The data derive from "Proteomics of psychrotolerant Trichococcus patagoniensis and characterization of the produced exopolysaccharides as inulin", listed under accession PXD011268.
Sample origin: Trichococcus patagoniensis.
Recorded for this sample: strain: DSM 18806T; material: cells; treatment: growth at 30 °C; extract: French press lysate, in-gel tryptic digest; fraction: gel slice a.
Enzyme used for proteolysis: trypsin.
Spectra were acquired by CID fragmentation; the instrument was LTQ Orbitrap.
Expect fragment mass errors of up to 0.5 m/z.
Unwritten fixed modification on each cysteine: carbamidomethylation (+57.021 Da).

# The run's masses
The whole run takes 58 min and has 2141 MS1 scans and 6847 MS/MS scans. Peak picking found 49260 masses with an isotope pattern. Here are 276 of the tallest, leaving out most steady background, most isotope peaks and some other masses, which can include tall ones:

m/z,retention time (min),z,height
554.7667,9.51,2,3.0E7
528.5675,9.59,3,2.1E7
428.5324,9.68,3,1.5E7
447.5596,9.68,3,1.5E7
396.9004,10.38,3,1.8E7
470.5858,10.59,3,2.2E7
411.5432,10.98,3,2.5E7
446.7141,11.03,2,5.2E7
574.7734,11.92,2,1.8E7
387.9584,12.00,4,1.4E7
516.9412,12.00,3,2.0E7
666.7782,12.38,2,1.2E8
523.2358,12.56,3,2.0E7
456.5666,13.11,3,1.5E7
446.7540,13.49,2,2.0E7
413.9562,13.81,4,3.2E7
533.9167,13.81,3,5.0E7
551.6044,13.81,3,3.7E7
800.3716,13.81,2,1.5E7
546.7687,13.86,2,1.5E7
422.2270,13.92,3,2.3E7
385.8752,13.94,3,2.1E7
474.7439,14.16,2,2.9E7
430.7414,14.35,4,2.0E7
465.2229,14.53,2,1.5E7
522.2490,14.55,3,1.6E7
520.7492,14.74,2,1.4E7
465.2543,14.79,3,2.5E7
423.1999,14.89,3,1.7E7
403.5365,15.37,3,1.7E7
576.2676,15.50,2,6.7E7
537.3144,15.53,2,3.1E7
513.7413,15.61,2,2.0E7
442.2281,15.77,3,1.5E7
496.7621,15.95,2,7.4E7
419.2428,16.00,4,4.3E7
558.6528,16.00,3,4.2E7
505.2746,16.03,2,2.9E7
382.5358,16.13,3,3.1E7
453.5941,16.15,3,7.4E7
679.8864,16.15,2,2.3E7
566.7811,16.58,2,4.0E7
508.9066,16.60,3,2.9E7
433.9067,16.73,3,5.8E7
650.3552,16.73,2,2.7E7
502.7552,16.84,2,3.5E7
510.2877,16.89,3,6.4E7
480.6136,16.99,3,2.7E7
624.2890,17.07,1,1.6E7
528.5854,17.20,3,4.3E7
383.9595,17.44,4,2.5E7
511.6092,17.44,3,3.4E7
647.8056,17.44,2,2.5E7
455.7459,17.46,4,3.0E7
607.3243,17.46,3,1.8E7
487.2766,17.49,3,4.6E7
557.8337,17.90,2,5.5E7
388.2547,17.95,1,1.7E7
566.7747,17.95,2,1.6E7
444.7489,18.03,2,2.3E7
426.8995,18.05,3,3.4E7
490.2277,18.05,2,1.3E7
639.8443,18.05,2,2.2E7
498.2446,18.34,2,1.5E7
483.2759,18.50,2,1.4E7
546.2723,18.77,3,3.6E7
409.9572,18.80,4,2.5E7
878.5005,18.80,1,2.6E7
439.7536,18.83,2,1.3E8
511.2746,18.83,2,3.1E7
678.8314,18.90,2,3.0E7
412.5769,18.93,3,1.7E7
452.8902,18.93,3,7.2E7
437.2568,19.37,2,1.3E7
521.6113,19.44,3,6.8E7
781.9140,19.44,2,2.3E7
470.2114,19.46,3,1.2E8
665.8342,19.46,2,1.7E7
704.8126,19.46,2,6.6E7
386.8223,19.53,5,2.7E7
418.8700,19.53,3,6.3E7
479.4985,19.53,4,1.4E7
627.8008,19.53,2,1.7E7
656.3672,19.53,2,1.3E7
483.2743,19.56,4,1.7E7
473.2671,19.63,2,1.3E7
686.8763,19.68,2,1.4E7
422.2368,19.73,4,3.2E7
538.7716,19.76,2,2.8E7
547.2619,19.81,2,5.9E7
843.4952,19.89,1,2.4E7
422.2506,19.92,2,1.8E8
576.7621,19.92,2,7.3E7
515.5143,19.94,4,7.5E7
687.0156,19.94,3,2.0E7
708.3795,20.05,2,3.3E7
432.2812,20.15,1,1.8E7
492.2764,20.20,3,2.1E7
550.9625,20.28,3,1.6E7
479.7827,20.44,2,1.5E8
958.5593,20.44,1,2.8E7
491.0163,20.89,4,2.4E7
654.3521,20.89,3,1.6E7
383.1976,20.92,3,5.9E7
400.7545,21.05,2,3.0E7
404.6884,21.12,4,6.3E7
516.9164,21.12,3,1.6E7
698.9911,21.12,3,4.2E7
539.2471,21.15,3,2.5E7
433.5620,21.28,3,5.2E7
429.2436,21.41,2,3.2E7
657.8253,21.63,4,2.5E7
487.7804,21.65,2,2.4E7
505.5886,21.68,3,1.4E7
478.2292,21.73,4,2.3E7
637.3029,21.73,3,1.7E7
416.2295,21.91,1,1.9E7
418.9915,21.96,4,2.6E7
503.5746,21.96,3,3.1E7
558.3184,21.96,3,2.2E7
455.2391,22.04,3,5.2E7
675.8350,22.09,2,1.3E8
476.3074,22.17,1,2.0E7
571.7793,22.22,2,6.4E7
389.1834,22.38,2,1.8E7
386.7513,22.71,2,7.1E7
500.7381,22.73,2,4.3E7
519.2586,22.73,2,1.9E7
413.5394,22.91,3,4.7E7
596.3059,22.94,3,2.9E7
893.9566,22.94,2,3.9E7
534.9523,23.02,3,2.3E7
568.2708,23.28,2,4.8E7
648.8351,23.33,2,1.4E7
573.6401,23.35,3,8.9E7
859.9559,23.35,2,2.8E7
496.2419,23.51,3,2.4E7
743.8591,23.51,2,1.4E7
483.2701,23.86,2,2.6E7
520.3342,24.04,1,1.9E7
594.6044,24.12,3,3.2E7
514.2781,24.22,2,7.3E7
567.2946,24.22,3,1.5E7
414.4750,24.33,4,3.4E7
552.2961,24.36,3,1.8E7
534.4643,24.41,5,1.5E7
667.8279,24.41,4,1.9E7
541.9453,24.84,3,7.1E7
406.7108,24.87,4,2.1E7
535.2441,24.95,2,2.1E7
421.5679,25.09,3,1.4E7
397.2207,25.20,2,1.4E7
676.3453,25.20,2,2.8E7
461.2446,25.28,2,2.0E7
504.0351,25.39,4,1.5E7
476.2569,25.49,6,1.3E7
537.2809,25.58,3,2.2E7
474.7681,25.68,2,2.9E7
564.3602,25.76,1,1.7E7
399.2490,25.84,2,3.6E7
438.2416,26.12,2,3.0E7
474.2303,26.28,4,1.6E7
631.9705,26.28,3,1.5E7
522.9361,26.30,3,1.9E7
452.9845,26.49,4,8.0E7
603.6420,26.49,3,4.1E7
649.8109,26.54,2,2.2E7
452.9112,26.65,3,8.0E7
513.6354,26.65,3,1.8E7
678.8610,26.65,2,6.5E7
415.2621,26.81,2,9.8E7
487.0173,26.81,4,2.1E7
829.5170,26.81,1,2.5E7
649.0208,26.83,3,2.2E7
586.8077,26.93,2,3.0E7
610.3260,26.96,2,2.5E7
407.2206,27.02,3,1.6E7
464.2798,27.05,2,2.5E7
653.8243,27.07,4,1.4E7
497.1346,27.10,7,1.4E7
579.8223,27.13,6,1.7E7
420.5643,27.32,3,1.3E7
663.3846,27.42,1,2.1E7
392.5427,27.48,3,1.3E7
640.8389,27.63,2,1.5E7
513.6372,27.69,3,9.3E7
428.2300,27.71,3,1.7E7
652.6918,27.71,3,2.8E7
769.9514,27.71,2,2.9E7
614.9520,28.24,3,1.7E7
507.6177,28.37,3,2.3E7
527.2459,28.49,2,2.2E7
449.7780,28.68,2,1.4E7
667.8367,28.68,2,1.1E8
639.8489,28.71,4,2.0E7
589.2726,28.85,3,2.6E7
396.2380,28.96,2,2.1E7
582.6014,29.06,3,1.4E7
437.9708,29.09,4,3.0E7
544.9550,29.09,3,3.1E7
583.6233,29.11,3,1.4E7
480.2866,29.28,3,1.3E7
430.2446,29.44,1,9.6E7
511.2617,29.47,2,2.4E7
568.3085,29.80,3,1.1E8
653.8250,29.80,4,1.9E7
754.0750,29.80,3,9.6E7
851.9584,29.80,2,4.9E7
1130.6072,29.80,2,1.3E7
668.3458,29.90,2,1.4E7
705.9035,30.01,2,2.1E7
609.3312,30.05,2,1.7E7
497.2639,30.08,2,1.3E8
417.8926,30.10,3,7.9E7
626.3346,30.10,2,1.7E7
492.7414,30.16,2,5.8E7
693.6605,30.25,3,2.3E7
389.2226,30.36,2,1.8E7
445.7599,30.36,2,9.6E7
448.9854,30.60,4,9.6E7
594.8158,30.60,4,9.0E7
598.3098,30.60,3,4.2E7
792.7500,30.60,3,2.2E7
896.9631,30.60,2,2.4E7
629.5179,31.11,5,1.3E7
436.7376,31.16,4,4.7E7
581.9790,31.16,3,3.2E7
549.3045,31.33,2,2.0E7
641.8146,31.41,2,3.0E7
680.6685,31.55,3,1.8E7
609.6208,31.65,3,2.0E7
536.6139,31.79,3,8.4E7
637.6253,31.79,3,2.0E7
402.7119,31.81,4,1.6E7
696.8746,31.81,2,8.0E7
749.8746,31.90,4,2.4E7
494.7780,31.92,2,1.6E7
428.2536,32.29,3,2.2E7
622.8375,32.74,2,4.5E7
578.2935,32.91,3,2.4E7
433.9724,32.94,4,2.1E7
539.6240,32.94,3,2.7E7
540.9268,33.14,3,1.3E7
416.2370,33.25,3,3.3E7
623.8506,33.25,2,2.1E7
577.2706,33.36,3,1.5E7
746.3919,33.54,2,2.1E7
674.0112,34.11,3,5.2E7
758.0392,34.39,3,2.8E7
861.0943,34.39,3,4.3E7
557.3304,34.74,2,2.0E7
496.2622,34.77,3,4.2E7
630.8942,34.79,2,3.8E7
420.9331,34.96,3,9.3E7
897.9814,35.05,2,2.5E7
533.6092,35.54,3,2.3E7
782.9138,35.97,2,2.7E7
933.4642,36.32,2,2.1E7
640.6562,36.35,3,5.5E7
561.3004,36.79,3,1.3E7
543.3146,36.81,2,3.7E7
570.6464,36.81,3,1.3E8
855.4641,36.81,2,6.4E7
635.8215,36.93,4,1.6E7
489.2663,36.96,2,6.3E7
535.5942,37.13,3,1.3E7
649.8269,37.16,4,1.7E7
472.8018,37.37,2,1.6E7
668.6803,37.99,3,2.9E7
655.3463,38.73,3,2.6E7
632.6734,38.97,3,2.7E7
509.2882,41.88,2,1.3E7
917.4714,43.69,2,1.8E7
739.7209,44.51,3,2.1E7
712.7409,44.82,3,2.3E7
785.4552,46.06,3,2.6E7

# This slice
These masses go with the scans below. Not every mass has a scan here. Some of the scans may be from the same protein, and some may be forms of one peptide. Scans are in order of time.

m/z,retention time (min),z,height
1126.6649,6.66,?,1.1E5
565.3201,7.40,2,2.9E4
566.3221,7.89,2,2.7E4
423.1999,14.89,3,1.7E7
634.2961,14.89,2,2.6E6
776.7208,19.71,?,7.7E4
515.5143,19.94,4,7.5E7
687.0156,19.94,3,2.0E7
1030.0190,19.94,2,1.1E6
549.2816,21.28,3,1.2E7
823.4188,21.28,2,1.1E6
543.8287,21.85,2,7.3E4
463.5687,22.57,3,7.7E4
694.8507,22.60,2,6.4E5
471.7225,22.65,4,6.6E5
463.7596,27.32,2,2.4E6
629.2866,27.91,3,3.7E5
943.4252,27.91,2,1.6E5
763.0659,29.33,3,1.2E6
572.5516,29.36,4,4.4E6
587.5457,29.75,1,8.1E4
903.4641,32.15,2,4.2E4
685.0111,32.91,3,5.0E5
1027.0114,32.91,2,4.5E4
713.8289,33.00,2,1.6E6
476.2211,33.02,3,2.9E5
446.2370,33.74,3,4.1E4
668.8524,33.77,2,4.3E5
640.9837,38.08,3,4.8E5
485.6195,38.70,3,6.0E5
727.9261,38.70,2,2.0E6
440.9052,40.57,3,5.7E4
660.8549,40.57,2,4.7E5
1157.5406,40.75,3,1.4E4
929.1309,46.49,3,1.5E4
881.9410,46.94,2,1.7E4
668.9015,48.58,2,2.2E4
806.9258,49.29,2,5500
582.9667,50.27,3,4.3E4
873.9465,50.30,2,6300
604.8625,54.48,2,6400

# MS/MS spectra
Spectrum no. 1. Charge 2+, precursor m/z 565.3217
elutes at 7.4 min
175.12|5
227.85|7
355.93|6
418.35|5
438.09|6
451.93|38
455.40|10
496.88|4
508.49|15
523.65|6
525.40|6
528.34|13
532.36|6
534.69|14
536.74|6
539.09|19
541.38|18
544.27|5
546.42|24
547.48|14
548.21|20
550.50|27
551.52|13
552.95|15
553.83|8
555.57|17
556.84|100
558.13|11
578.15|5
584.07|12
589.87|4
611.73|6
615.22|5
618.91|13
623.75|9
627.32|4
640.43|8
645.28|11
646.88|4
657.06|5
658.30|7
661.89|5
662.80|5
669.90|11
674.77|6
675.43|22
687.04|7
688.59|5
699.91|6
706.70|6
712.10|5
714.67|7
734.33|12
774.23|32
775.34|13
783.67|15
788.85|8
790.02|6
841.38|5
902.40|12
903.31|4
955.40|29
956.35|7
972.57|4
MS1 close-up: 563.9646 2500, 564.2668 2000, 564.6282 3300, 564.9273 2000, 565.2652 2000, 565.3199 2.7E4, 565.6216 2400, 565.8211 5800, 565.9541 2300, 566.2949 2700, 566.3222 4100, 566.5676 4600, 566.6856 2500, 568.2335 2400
Assignments: 175.12 y1, 546.42 y4, 675.43 y5, 774.23 y6, 902.40 y7, 451.93 y7^2+, 508.49 y8^2+, 455.40 b4, 584.07 b5, 955.40 b8, 658.30 y5-17, 438.09 b4-17, 775.34 y6 isotope, 903.31 y7 isotope, 956.35 b8 isotope
Candidate: NLKVEKQDR
Reliability: 0.99
Runners-up: nothing close

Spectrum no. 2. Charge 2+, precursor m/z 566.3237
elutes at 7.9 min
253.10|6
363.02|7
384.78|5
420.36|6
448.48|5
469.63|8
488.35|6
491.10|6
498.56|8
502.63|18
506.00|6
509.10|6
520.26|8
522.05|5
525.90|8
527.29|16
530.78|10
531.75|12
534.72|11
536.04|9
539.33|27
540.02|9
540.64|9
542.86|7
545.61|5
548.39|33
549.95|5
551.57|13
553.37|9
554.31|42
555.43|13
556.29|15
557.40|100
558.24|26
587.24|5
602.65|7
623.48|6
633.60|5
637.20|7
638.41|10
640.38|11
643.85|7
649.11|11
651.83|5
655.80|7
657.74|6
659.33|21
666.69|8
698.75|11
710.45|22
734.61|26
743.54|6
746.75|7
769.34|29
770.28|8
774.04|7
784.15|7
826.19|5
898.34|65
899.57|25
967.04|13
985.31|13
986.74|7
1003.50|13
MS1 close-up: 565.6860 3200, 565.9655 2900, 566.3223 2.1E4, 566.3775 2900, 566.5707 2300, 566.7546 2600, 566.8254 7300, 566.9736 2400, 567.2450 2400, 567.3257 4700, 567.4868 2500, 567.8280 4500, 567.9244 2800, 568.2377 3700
Assignments: 363.02 y3, 527.29 b4, 640.38 b5, 769.34 b6, 898.34 b7, 985.31 b8, 587.24 y5-18, 253.10 b2-17, 509.10 b4-18, 557.40 parent-18^2+, 770.28 b6 isotope
Candidate: IRKELEESK
Reliability: 0.98
Runners-up: nothing close

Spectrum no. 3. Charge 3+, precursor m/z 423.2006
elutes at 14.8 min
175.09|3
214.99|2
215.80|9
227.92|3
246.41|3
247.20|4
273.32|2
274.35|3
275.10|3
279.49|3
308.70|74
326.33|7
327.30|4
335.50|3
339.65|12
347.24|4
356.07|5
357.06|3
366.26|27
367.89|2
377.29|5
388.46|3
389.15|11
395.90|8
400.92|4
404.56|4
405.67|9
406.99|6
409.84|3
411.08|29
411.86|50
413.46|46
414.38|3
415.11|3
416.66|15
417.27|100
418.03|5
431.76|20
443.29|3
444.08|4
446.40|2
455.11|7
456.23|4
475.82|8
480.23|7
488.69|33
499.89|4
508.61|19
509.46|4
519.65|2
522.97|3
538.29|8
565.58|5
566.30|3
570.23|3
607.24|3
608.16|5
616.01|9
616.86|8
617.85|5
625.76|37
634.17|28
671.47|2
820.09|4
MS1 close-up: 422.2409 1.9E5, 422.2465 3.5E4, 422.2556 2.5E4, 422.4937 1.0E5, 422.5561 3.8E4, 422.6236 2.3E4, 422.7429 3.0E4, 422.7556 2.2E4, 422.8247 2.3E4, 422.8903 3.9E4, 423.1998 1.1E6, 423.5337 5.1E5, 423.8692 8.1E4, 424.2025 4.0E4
Assignments: 175.09 y1, 215.80 y3^2+, 308.70 y5^2+, 366.26 y6^2+, 431.76 y7^2+, 488.69 y8^2+, 389.15 b3-17, 634.17 b5-18, 538.29 b9-18^2+, 411.08 b7-18^2+ or b7-17^2+, 417.27 parent-18^3+
Candidate: QYNMDADRVR
Reliability: 0.99
Runners-up: nothing close

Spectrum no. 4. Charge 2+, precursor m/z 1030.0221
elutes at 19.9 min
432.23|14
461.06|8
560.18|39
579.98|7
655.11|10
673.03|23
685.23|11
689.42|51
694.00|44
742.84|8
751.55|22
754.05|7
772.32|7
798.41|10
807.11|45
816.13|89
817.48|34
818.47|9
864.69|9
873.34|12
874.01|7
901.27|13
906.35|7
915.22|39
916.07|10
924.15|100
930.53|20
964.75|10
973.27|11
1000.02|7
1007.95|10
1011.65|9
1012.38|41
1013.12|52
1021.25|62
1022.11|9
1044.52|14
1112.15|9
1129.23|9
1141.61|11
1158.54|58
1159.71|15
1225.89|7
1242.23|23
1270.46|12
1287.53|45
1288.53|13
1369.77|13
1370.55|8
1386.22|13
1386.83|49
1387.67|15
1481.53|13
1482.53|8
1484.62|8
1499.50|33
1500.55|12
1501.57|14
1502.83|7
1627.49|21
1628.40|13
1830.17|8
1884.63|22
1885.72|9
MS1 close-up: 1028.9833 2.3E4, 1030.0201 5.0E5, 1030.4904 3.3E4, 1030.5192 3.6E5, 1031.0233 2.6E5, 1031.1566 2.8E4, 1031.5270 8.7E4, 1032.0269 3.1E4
Assignments: 432.23 y3, 560.18 y4, 689.42 y5, 817.48 y6, 930.53 y7, 1044.52 y8, 1158.54 y9, 579.98 y9^2+, 1287.53 y10, 1386.83 y11, 694.00 y11^2+, 1501.57 y12, 751.55 y12^2+, 816.13 y13^2+, 924.15 y15^2+, 973.27 y16^2+, 673.03 b6, 772.32 b7, 901.27 b8, 1129.23 b10, 1499.50 b13, 1627.49 b14, 1884.63 b16, 1270.46 y10-17, 1484.62 y12-17, 655.11 b6-18, 754.05 b7-18, 1481.53 b13-18, 873.34 y14^2+ or a8, 1021.25 parent-18^2+, 818.47 y6 isotope, 1159.71 y9 isotope, 1288.53 y10 isotope, 1387.67 y11 isotope, 1500.55 b13 isotope, 1628.40 b14 isotope, 1885.72 b16 isotope
Candidate: IVTDEDVENNLKEKQER
Reliability: 0.99
Runners-up: nothing close

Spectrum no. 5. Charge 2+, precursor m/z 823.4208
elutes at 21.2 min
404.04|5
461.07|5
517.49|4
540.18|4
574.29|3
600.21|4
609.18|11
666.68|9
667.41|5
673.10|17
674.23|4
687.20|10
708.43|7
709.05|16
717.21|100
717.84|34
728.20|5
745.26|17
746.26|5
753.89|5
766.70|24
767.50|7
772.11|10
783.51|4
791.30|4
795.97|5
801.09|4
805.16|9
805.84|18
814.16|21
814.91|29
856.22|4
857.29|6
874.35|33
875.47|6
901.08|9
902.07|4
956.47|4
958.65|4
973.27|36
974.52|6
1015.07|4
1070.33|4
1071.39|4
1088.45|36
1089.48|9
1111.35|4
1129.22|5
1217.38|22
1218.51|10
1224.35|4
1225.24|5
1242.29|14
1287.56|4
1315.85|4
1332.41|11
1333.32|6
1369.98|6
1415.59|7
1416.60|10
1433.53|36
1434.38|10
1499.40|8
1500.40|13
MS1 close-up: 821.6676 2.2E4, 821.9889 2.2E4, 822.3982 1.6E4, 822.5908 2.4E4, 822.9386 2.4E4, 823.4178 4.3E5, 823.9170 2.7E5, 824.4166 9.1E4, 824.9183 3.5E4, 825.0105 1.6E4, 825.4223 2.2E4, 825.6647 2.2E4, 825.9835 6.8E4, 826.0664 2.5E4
Compared with scan 4, the neutral mass is about 413.20 Da lighter. The peaks in common include that scan's b6, b7, b8, b10 and b13. Shifted by that mass: scan 4's y6 to 404.04 (y3 here), y9 to 745.26 (y6 here), y10 to 874.35 (y7 here), y11 to 973.27 (y8 here), y12 to 1088.45 (y9 here).
Assignments: 404.04 y3, 745.26 y6, 874.35 y7, 973.27 y8, 1088.45 y9, 1217.38 y10, 609.18 y10^2+, 1332.41 y11, 666.68 y11^2+, 1433.53 y12, 717.21 y12^2+, 766.70 y13^2+, 673.10 b6, 772.11 b7, 901.08 b8, 1015.07 b9, 1129.22 b10, 1242.29 b11, 1499.40 b13, 728.20 y6-17, 856.22 y7-18, 857.29 y7-17, 1070.33 y9-18, 1071.39 y9-17, 1415.59 y12-18, 540.18 b5-18, 1111.35 b10-18, 1224.35 b11-18, 1225.24 b11-17, 814.16 parent-18^2+, 674.23 b6 isotope, 746.26 y6 isotope, 875.47 y7 isotope, 902.07 b8 isotope, 1089.48 y9 isotope, 1218.51 y10 isotope, 1333.32 y11 isotope, 1434.38 y12 isotope
Candidate: IVTDEDVENNLKEK
Reliability: 0.99
Runners-up: nothing close

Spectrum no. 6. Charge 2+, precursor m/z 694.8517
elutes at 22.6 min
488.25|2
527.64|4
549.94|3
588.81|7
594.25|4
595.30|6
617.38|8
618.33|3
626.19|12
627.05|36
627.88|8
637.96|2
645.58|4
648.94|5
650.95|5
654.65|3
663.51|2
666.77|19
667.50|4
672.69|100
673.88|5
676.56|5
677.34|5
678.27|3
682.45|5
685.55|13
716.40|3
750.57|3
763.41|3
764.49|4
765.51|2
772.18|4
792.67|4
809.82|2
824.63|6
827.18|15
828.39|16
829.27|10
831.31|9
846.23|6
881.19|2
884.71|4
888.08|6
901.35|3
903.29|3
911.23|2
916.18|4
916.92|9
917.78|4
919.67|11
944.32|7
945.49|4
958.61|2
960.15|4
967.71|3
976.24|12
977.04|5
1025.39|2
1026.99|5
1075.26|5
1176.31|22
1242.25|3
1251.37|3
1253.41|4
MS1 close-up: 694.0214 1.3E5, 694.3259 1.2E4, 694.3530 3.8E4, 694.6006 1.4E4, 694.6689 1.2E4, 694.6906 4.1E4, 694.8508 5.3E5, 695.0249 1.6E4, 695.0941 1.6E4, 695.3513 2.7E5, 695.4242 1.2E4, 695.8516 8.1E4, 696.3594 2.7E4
Compared with scan 5, this peptide measures about 257.14 Da lighter. Shared peaks include that scan's b7 and b8. Shifted by that mass: that scan's y6 to 488.25 (y4 here), y7 to 617.38 (y5 here), y8 to 716.40 (y6 here), y9 to 831.31 (y7 here), y11 to 1075.26 (y9 here).
Assignments: 488.25 y4, 617.38 y5, 716.40 y6, 831.31 y7, 1075.26 y9, 1176.31 y10, 772.18 b7, 901.35 b8, 685.55 parent-18^2+, 618.33 y5 isotope
Candidate: IVTDEDVENNLK
Reliability: 0.90
Runners-up: nothing close

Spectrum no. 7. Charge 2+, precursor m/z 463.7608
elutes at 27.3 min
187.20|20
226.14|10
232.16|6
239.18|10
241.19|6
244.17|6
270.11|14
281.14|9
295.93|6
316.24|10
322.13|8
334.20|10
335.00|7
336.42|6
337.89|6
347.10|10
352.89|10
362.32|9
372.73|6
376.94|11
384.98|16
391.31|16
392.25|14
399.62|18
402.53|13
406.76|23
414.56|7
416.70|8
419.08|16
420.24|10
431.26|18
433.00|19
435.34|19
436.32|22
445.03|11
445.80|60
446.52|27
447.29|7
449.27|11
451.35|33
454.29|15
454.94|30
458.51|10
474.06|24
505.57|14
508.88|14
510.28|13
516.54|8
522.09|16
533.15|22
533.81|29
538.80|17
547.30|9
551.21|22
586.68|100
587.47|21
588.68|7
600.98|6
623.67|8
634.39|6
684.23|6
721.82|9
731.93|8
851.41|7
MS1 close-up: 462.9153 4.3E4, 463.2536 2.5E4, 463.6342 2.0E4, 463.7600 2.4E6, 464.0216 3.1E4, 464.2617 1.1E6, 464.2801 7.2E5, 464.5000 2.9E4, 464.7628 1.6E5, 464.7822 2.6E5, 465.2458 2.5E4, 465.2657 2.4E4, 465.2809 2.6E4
Assignments: none
Candidate: none found

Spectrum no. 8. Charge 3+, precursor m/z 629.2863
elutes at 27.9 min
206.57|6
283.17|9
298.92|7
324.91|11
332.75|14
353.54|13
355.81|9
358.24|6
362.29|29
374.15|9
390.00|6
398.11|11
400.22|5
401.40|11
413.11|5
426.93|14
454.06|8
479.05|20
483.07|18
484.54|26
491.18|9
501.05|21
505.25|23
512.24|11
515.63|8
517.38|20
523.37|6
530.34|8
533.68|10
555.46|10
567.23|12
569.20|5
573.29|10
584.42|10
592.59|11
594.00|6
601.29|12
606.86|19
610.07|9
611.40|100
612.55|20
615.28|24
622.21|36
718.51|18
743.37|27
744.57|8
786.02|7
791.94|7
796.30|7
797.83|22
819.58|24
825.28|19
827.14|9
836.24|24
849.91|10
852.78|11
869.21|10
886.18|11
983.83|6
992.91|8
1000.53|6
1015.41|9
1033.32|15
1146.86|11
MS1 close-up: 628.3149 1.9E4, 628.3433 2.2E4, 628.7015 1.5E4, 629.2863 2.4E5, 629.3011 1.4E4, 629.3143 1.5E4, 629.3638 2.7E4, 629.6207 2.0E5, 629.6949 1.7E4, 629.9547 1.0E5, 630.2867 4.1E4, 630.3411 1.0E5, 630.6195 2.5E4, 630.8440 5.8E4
Assignments: 505.25 y5, 886.18 y8, 1033.32 y9, 517.38 y9^2+, 622.21 y11^2+, 836.24 y15^2+, 400.22 b4, 1000.53 b9, 501.05 b9^2+, 512.24 b5-17, 615.28 a6
Candidate: TLGQENPIFM[+15.9949]M[+15.9949]SDSGAR
Reliability: 0.99
Runners-up: nothing close

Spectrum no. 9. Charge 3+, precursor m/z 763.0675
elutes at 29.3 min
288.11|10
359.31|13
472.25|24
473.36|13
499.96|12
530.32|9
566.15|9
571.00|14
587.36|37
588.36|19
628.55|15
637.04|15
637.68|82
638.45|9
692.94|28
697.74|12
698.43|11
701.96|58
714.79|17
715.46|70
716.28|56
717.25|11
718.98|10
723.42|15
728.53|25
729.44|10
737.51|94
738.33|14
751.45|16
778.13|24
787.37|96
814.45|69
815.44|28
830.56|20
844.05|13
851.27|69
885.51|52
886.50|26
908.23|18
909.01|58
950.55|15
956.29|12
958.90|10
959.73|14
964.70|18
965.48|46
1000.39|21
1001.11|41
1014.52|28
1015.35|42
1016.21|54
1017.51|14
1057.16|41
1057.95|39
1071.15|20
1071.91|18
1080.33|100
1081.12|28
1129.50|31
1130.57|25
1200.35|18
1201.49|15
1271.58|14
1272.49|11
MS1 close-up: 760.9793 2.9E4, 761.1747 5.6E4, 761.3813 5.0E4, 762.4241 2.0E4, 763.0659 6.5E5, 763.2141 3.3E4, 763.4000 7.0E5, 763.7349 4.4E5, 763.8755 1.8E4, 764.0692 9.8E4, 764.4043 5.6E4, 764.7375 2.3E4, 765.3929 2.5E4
Assignments: 288.11 y2, 359.31 y3, 472.25 y4, 587.36 y5, 715.46 y6, 814.45 y7, 885.51 y8, 1014.52 y9, 1129.50 y10, 1271.58 y12, 958.90 y18^2+, 1015.35 y19^2+, 1080.33 y20^2+, 637.68 b12^2+, 701.96 b13^2+, 737.51 b14^2+, 787.37 b15^2+, 851.27 b16^2+, 1000.39 b19^2+, 1057.16 b20^2+, 1071.15 y20-18^2+, 571.00 b11-18^2+, 692.94 b13-18^2+, 728.53 b14-18^2+, 815.44 y7 isotope, 886.50 y8 isotope, 1130.57 y10 isotope, 1272.49 y12 isotope
Candidate: KELEESKTAAADEAVQDLALR
Reliability: 0.99
Runners-up: nothing close

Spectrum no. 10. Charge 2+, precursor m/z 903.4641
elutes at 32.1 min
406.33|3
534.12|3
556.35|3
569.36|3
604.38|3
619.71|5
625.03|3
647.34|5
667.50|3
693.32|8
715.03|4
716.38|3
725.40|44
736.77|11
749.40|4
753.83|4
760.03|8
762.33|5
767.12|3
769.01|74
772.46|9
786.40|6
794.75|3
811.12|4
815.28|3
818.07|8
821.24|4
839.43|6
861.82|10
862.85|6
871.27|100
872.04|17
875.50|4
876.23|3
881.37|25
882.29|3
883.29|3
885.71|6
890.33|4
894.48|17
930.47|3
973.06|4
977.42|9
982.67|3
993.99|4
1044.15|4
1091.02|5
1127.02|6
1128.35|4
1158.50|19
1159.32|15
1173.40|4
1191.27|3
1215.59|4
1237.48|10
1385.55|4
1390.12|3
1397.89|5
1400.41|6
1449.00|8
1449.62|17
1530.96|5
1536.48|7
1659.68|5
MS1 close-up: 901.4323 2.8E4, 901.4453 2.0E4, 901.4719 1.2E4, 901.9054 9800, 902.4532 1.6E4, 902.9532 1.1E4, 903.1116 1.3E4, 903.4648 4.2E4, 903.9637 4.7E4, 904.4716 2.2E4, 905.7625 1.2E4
Assignments: 534.12 y4, 647.34 y5, 762.33 y6, 876.23 y7, 977.42 y8, 1237.48 y10, 1449.62 y12, 725.40 y12^2+, 1536.48 y13, 769.01 y13^2+, 930.47 b9, 1400.41 b13, 1659.68 b15, 760.03 y13-18^2+, 811.12 b8-18, 894.48 parent-18^2+
Candidate: GLVSPDM[+15.9949]LTNDIQMKK
Reliability: 0.99
Runners-up: nothing close

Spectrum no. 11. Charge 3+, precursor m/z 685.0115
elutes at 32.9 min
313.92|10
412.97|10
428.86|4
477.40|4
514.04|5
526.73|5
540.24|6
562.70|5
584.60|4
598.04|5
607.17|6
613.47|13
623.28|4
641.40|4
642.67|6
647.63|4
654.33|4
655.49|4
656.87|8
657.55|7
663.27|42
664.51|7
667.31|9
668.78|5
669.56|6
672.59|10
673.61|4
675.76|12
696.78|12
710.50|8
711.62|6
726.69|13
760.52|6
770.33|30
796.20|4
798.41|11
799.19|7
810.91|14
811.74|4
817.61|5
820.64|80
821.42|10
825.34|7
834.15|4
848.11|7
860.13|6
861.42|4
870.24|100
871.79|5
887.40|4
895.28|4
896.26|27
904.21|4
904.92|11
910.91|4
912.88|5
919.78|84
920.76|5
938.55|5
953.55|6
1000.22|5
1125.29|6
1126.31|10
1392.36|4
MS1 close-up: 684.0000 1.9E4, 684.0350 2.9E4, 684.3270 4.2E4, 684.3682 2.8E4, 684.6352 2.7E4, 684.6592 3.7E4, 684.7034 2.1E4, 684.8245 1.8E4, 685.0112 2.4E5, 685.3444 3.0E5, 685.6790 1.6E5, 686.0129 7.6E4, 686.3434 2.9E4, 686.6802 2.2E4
Assignments: 760.52 y7, 696.78 y12^2+, 770.33 y13^2+, 820.64 y14^2+, 870.24 y15^2+, 919.78 y16^2+, 313.92 b3, 887.40 b8
Candidate: DVVVTFPEDYQAEDLKGK
Reliability: 0.99
Runners-up: nothing close

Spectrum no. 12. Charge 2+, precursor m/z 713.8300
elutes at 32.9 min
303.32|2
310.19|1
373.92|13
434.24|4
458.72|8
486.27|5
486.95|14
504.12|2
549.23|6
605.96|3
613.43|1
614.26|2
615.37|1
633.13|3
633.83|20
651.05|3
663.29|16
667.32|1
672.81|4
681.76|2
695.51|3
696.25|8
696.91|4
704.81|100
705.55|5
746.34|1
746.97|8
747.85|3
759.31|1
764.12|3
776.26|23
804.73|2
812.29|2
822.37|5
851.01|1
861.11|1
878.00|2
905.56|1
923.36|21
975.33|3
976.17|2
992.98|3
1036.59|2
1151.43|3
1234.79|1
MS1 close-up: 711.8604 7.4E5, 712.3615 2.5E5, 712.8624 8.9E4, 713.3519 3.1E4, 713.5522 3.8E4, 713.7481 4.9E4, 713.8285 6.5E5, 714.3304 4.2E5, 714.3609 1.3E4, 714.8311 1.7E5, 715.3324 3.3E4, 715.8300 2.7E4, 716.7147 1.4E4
Assignments: 434.24 y3, 549.23 y4, 663.29 y5, 776.26 y6, 923.36 y7, 1151.43 y9, 651.05 b5, 764.12 b6, 373.92 b3-17, 486.27 b4-18, 486.95 b4-17, 633.13 b5-18, 975.33 b8-18, 704.81 parent-18^2+
Candidate: QM[+15.9949]DLFLNDMQR
Reliability: 0.99
Runners-up: nothing close

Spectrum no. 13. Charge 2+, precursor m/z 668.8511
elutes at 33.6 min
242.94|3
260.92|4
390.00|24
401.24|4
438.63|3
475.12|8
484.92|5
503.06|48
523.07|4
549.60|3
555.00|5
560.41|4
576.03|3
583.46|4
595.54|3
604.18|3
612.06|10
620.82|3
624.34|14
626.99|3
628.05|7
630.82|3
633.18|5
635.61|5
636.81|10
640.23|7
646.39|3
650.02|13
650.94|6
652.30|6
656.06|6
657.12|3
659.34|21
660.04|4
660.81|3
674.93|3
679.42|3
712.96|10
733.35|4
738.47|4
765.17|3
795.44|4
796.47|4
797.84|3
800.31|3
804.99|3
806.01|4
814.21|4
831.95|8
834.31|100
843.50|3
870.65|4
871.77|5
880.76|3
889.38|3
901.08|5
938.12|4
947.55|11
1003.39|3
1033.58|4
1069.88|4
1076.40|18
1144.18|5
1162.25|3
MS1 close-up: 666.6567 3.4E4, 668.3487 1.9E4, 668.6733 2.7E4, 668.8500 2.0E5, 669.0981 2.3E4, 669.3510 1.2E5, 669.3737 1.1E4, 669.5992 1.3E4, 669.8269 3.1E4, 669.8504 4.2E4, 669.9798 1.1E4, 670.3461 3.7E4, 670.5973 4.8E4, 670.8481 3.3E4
Assignments: 523.07 y4, 624.34 y5, 834.31 y7, 947.55 y8, 1076.40 y9, 612.06 y10^2+, 260.92 b2, 390.00 b3, 503.06 b4, 712.96 b6, 814.21 b7, 242.94 b2-18, 475.12 a4
Candidate: IM[+15.9949]ELPITSNFR
Reliability: 0.99
Runners-up: nothing close

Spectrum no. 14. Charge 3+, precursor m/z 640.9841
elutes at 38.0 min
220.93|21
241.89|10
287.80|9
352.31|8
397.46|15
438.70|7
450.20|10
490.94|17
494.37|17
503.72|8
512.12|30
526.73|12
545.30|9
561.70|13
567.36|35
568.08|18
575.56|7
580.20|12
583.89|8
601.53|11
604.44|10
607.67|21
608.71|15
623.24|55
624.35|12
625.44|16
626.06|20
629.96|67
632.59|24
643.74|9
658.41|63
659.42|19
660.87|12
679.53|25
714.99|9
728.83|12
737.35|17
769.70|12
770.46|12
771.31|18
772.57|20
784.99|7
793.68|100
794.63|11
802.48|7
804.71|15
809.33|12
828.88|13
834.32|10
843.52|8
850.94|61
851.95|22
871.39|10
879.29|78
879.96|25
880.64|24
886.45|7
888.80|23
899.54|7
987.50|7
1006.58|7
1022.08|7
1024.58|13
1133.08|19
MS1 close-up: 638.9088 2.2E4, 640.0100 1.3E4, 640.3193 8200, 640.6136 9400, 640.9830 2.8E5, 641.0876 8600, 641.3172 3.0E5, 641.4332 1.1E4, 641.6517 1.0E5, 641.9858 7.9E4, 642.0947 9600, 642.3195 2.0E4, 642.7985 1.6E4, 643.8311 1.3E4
Assignments: none
Candidate: no confident match

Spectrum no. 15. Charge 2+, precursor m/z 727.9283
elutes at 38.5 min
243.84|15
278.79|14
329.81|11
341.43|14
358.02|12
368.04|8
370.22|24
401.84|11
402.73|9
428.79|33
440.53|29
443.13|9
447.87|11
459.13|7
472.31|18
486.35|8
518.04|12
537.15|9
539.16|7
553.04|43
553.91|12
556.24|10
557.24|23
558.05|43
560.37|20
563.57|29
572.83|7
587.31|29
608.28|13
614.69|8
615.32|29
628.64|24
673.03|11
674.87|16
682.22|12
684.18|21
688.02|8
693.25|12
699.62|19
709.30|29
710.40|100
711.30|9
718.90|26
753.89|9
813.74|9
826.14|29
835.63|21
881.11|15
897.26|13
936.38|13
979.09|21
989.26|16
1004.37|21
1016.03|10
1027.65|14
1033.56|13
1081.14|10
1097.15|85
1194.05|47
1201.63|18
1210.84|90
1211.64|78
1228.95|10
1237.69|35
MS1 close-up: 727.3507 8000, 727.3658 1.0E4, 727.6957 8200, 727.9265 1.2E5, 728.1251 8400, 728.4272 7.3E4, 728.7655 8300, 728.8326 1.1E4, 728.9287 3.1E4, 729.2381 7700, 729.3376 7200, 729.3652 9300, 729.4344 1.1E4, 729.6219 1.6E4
Assignments: 243.84 y2, 358.02 y3, 826.14 y7, 897.26 y8, 614.69 y11^2+, 558.05 b5, 1097.15 b10, 459.13 a4, 718.90 parent-18^2+
Candidate: LLM[+15.9949]LAAQNILNPK
Reliability: 0.85
Runners-up: nothing close

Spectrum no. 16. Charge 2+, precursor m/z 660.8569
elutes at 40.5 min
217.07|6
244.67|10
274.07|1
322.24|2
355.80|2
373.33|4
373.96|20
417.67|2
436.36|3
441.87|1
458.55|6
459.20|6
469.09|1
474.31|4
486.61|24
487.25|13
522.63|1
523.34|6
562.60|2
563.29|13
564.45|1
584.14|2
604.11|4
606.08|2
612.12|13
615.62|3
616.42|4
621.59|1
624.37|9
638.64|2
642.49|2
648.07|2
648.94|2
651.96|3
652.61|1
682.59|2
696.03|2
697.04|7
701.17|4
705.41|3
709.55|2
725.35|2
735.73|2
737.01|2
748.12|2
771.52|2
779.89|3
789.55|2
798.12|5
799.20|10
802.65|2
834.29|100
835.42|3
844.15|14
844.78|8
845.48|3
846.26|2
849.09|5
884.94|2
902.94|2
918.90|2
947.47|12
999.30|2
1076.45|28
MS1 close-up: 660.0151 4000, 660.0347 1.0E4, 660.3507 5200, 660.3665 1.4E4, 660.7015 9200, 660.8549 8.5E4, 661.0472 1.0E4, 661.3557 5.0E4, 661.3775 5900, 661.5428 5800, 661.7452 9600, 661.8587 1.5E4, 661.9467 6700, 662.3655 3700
Compared with scan 13, this peptide measures about 15.99 Da lighter. Shared peaks include scan 13's y5, y7, y8 and y9. Shifted by that mass: scan 13's b3 to 373.96, b4 to 487.25, b7 to 798.12.
Assignments: 624.37 y5, 834.29 y7, 417.67 y7^2+, 947.47 y8, 474.31 y8^2+, 1076.45 y9, 373.96 b3, 487.25 b4, 798.12 b7, 606.08 y5-18, 217.07 a2, 459.20 a4, 835.42 y7 isotope
Candidate: IMELPITSNFR
Reliability: 0.99
Runners-up: nothing close

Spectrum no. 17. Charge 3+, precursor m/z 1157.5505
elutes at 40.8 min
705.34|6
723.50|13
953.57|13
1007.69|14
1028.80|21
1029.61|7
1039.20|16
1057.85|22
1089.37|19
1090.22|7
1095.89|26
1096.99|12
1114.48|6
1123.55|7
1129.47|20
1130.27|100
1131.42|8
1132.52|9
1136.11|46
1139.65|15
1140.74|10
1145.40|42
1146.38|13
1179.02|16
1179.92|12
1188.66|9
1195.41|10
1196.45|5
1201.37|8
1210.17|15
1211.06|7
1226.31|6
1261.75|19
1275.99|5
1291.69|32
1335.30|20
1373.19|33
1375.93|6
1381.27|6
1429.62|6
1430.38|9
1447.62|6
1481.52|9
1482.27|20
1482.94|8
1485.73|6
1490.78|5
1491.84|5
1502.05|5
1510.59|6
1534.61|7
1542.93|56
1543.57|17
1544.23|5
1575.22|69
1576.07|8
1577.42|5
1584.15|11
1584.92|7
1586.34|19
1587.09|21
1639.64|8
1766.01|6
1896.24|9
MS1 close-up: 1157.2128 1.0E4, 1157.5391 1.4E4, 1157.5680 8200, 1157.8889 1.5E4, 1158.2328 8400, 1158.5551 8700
Assignments: 1195.41 y10, 723.50 y12^2+, 1039.20 y18^2+, 1089.37 y19^2+, 1210.17 y21^2+, 1291.69 y22^2+, 1373.19 y23^2+, 1429.62 y24^2+, 953.57 y24^3+, 1542.93 y26^2+, 1586.34 y27^2+, 1057.85 y27^3+, 1095.89 y28^3+, 1490.78 b26^2+, 1584.15 b28^2+, 1543.57 y13-17, 1577.42 y27-18^2+, 1129.47 b20-18^2+ or b20-17^2+, 1179.02 b21-18^2+ or b21-17^2+, 1575.22 b28-18^2+ or b28-17^2+, 1196.45 y10 isotope
Candidate: QGISPELYYQITGTTEKDLHVQM[+15.9949]ESDADER via the M+1 peak
Reliability: 0.90
Runners-up: nothing close

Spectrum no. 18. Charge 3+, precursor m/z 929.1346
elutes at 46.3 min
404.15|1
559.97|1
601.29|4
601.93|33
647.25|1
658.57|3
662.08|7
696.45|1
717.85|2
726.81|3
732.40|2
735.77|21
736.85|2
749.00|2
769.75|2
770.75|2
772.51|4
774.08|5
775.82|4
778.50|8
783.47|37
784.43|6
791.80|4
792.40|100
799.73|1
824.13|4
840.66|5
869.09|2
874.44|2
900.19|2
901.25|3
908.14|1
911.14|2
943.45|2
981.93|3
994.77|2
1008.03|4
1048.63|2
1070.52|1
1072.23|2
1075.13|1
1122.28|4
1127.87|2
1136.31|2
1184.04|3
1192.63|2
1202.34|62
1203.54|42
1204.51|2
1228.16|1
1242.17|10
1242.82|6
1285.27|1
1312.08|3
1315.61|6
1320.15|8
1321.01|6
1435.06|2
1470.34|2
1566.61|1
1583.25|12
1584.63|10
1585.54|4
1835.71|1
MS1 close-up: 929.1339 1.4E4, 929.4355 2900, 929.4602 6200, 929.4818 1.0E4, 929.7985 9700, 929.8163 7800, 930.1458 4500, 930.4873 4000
Assignments: 772.51 y7, 901.25 y8, 1048.63 y9, 1202.34 y11, 601.93 y11^2+, 1315.61 y12, 658.57 y12^2+, 824.13 b7, 662.08 b12^2+, 735.77 b13^2+, 1583.25 b14, 792.40 b14^2+, 840.66 b15^2+, 869.09 b16^2+, 1242.17 b22^2+, 1320.15 b24^2+, 726.81 b13-18^2+, 783.47 b14-18^2+, 1203.54 y11 isotope
Candidate: DQNHSLELGSNQFIPGFEEQLVGVK
Reliability: 0.99
Runners-up: nothing close

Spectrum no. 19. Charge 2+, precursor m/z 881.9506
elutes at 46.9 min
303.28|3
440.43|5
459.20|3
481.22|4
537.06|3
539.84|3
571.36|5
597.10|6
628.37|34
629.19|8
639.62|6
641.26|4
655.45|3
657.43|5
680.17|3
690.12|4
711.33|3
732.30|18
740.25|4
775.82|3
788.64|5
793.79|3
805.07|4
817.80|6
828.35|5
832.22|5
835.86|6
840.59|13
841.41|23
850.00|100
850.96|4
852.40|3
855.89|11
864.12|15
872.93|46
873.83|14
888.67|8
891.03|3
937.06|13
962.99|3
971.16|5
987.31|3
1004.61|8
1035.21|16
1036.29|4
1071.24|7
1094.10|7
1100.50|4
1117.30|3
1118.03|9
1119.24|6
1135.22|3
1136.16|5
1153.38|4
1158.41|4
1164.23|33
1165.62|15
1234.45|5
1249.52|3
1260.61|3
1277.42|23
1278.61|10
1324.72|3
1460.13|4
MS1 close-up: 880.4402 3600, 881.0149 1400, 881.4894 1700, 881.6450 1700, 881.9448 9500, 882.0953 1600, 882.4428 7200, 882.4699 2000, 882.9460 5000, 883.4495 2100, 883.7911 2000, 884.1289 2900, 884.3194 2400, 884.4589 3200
Assignments: 628.37 y6, 1035.21 y9, 1164.23 y10, 1277.42 y11, 732.30 y13^2+, 1135.22 b10, 1117.30 b10-18, 872.93 parent-18^2+, 629.19 y6 isotope, 1036.29 y9 isotope, 1278.61 y11 isotope
Candidate: EGLSVLEM[+15.9949]FISTHGAR
Reliability: 0.99
Runners-up: nothing close

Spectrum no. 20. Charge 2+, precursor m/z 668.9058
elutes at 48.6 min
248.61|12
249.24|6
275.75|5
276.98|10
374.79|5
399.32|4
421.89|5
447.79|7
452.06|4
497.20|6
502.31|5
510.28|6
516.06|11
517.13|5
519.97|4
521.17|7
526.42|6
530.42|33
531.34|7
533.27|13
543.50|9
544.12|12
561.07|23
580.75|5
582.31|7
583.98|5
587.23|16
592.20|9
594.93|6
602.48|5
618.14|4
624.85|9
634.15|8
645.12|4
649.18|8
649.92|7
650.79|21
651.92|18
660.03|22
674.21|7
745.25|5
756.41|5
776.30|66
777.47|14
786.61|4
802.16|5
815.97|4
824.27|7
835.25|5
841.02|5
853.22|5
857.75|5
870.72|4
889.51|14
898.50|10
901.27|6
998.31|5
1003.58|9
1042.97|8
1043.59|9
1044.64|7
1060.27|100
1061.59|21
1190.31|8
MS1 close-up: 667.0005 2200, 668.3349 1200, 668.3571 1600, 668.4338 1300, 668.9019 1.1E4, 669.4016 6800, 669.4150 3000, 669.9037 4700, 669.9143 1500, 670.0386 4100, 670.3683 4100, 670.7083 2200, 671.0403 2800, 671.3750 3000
Assignments: 521.17 y4, 592.20 y5, 776.30 y7, 889.51 y8, 1003.58 y9, 502.31 y9^2+, 1060.27 y10, 530.42 y10^2+, 587.23 y11^2+, 276.98 b2, 561.07 b5, 674.21 b6, 745.25 b7, 1043.59 y10-17, 544.12 b5-17, 533.27 a5, 660.03 parent-18^2+, 777.47 y7 isotope, 1044.64 y10-17 isotope
Candidate: YLGNIIAAVFKK
Reliability: 0.99
Runners-up: nothing close

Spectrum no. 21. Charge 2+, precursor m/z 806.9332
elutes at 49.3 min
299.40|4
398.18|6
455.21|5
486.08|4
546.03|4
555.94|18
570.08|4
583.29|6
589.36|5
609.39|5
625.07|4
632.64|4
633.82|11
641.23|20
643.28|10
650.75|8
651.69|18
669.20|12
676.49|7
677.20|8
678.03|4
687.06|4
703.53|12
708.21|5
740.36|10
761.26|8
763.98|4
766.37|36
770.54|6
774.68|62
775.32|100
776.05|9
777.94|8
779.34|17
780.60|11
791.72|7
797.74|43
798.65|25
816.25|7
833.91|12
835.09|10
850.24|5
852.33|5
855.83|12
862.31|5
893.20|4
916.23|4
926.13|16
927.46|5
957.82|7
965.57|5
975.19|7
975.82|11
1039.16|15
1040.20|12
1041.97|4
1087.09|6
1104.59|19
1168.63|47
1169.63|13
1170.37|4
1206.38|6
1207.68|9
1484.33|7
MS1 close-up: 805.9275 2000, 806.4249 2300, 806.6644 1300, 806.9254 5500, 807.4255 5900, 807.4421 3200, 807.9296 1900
Assignments: 779.34 y6, 926.13 y7, 1168.63 y9, 641.23 y10^2+, 687.06 b6, 1206.38 b10, 761.26 y6-18, 669.20 b6-18, 816.25 b7-18, 546.03 a5, 797.74 parent-18^2+, 1169.63 y9 isotope
Candidate: EMAIELFKPFLM[+15.9949]K
Reliability: 0.99
Runners-up: nothing close

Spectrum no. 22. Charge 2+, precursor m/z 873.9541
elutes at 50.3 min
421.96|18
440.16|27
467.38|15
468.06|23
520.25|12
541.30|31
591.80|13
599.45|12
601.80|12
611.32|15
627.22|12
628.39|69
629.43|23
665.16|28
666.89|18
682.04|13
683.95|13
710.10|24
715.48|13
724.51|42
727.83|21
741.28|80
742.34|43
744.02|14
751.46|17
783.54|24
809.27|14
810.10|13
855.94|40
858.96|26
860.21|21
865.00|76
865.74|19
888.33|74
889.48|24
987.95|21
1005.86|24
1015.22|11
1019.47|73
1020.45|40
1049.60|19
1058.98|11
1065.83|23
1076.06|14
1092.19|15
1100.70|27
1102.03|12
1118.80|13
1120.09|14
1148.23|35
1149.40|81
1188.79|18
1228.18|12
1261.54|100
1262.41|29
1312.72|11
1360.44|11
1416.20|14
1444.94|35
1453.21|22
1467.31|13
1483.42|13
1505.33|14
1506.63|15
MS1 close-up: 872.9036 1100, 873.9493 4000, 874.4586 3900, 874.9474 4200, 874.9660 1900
Relative to scan 19, this peptide measures about 15.99 Da lighter. Recurring here: that scan's y6. Moved by the same mass, divided by the ion's charge: that scan's y9 to 1019.47, y10 to 1148.23, y11 to 1261.54, y13^2+ to 724.51.
Assignments: 440.16 y4, 541.30 y5, 628.39 y6, 741.28 y7, 888.33 y8, 1019.47 y9, 1148.23 y10, 1261.54 y11, 1360.44 y12, 724.51 y13^2+, 809.27 y15^2+, 599.45 b6, 751.46 b14^2+, 468.06 b5-18, 865.00 parent-18^2+, 629.43 y6 isotope, 742.34 y7 isotope, 889.48 y8 isotope, 1020.45 y9 isotope, 1262.41 y11 isotope
Candidate: EGLSVLEMFISTHGAR
Reliability: 0.99
Runners-up: nothing close

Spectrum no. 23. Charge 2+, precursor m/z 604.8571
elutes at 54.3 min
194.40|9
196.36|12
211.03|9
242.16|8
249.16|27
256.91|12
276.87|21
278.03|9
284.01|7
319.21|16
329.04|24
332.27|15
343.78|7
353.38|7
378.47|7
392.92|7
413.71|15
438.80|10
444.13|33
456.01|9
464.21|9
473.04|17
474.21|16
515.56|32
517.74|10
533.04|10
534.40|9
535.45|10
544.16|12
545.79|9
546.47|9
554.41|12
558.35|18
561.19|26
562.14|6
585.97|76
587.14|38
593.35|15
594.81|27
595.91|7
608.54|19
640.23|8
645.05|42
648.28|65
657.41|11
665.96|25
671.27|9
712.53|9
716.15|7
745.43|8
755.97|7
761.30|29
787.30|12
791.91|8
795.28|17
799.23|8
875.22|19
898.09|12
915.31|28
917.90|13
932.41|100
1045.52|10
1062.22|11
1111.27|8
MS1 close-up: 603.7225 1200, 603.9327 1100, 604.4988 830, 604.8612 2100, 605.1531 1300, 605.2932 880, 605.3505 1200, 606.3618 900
Compared with scan 20, this peptide measures about 128.10 Da lighter. Recurring here: that scan's b2, b5 and b7. Moved by the same mass: scan 20's y4 to 392.92 (y3 here), y5 to 464.21 (y4 here), y7 to 648.28 (y6 here), y8 to 761.30 (y7 here), y9 to 875.22 (y8 here).
Assignments: 392.92 y3, 464.21 y4, 648.28 y6, 761.30 y7, 875.22 y8, 932.41 y9, 1045.52 y10, 276.87 b2, 561.19 b5, 745.43 b7, 915.31 b9, 544.16 b5-17, 799.23 b8-17, 249.16 a2, 562.14 b5 isotope
Candidate: YLGNIIAAVFK
Reliability: 0.99
Runners-up: nothing close

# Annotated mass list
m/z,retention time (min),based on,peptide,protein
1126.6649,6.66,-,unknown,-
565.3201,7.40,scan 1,NLKVEKQDR,tig
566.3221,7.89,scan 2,IRKELEESK,tig
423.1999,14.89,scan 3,QYNMDADRVR,tig
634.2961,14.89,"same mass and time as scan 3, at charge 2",QYNMDADRVR,tig
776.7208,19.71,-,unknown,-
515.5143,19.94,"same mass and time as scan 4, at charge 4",IVTDEDVENNLKEKQER,tig
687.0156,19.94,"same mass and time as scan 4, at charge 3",IVTDEDVENNLKEKQER,tig
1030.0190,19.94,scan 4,IVTDEDVENNLKEKQER,tig
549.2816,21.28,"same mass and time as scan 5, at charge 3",IVTDEDVENNLKEK,tig
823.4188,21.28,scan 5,IVTDEDVENNLKEK,tig
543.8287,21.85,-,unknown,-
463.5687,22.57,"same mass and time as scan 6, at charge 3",IVTDEDVENNLK,tig
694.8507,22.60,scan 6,IVTDEDVENNLK,tig
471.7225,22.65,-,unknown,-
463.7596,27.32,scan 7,unknown,-
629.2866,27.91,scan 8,TLGQENPIFM[+15.9949]M[+15.9949]SDSGAR,rpoC
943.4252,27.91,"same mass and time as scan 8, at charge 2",TLGQENPIFM[+15.9949]M[+15.9949]SDSGAR,rpoC
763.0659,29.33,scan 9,KELEESKTAAADEAVQDLALR,tig
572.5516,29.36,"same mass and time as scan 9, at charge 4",KELEESKTAAADEAVQDLALR,tig
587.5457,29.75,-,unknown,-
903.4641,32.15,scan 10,GLVSPDM[+15.9949]LTNDIQMKK,tig
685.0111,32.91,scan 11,DVVVTFPEDYQAEDLKGK,tig
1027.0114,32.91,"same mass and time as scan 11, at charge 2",DVVVTFPEDYQAEDLKGK,tig
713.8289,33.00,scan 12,QM[+15.9949]DLFLNDMQR,tig
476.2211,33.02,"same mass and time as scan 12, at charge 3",QM[+15.9949]DLFLNDMQR,tig
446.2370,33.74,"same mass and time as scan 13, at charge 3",IM[+15.9949]ELPITSNFR,rpoC
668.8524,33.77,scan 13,IM[+15.9949]ELPITSNFR,rpoC
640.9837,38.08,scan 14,unknown,-
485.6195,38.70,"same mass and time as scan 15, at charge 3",LLM[+15.9949]LAAQNILNPK,rpoC
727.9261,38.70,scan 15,LLM[+15.9949]LAAQNILNPK,rpoC
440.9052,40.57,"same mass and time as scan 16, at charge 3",IMELPITSNFR,rpoC
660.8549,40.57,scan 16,IMELPITSNFR,rpoC
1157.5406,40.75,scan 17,QGISPELYYQITGTTEKDLHVQM[+15.9949]ESDADER via the M+1 peak,tig
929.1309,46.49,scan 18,DQNHSLELGSNQFIPGFEEQLVGVK,tig
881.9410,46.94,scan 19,EGLSVLEM[+15.9949]FISTHGAR,rpoC
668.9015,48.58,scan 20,YLGNIIAAVFKK,rpoC
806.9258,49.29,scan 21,EMAIELFKPFLM[+15.9949]K,rpoC
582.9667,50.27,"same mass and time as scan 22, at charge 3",EGLSVLEMFISTHGAR,rpoC
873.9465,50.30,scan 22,EGLSVLEMFISTHGAR,rpoC
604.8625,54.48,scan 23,YLGNIIAAVFK,rpoC

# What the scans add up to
- Scans 1, 2, 3, 4, 5, 6, 9, 10, 11, 12, 17 and 18: 12 peptides of Trigger factor (tig, A0A2T5ILQ5). These scans cover residues 123-148, 183-207, 213-230, 271-293, 316-356 and 389-414 of its 426 residues.
- Scans 8, 13, 15, 16, 19, 20, 21, 22 and 23: 7 peptides of DNA-directed RNA polymerase subunit beta' (rpoC, A0A2T5IJC0). These scans cover residues 360-372, 471-483, 619-630, 719-735 and 758-784 of its 1214 residues.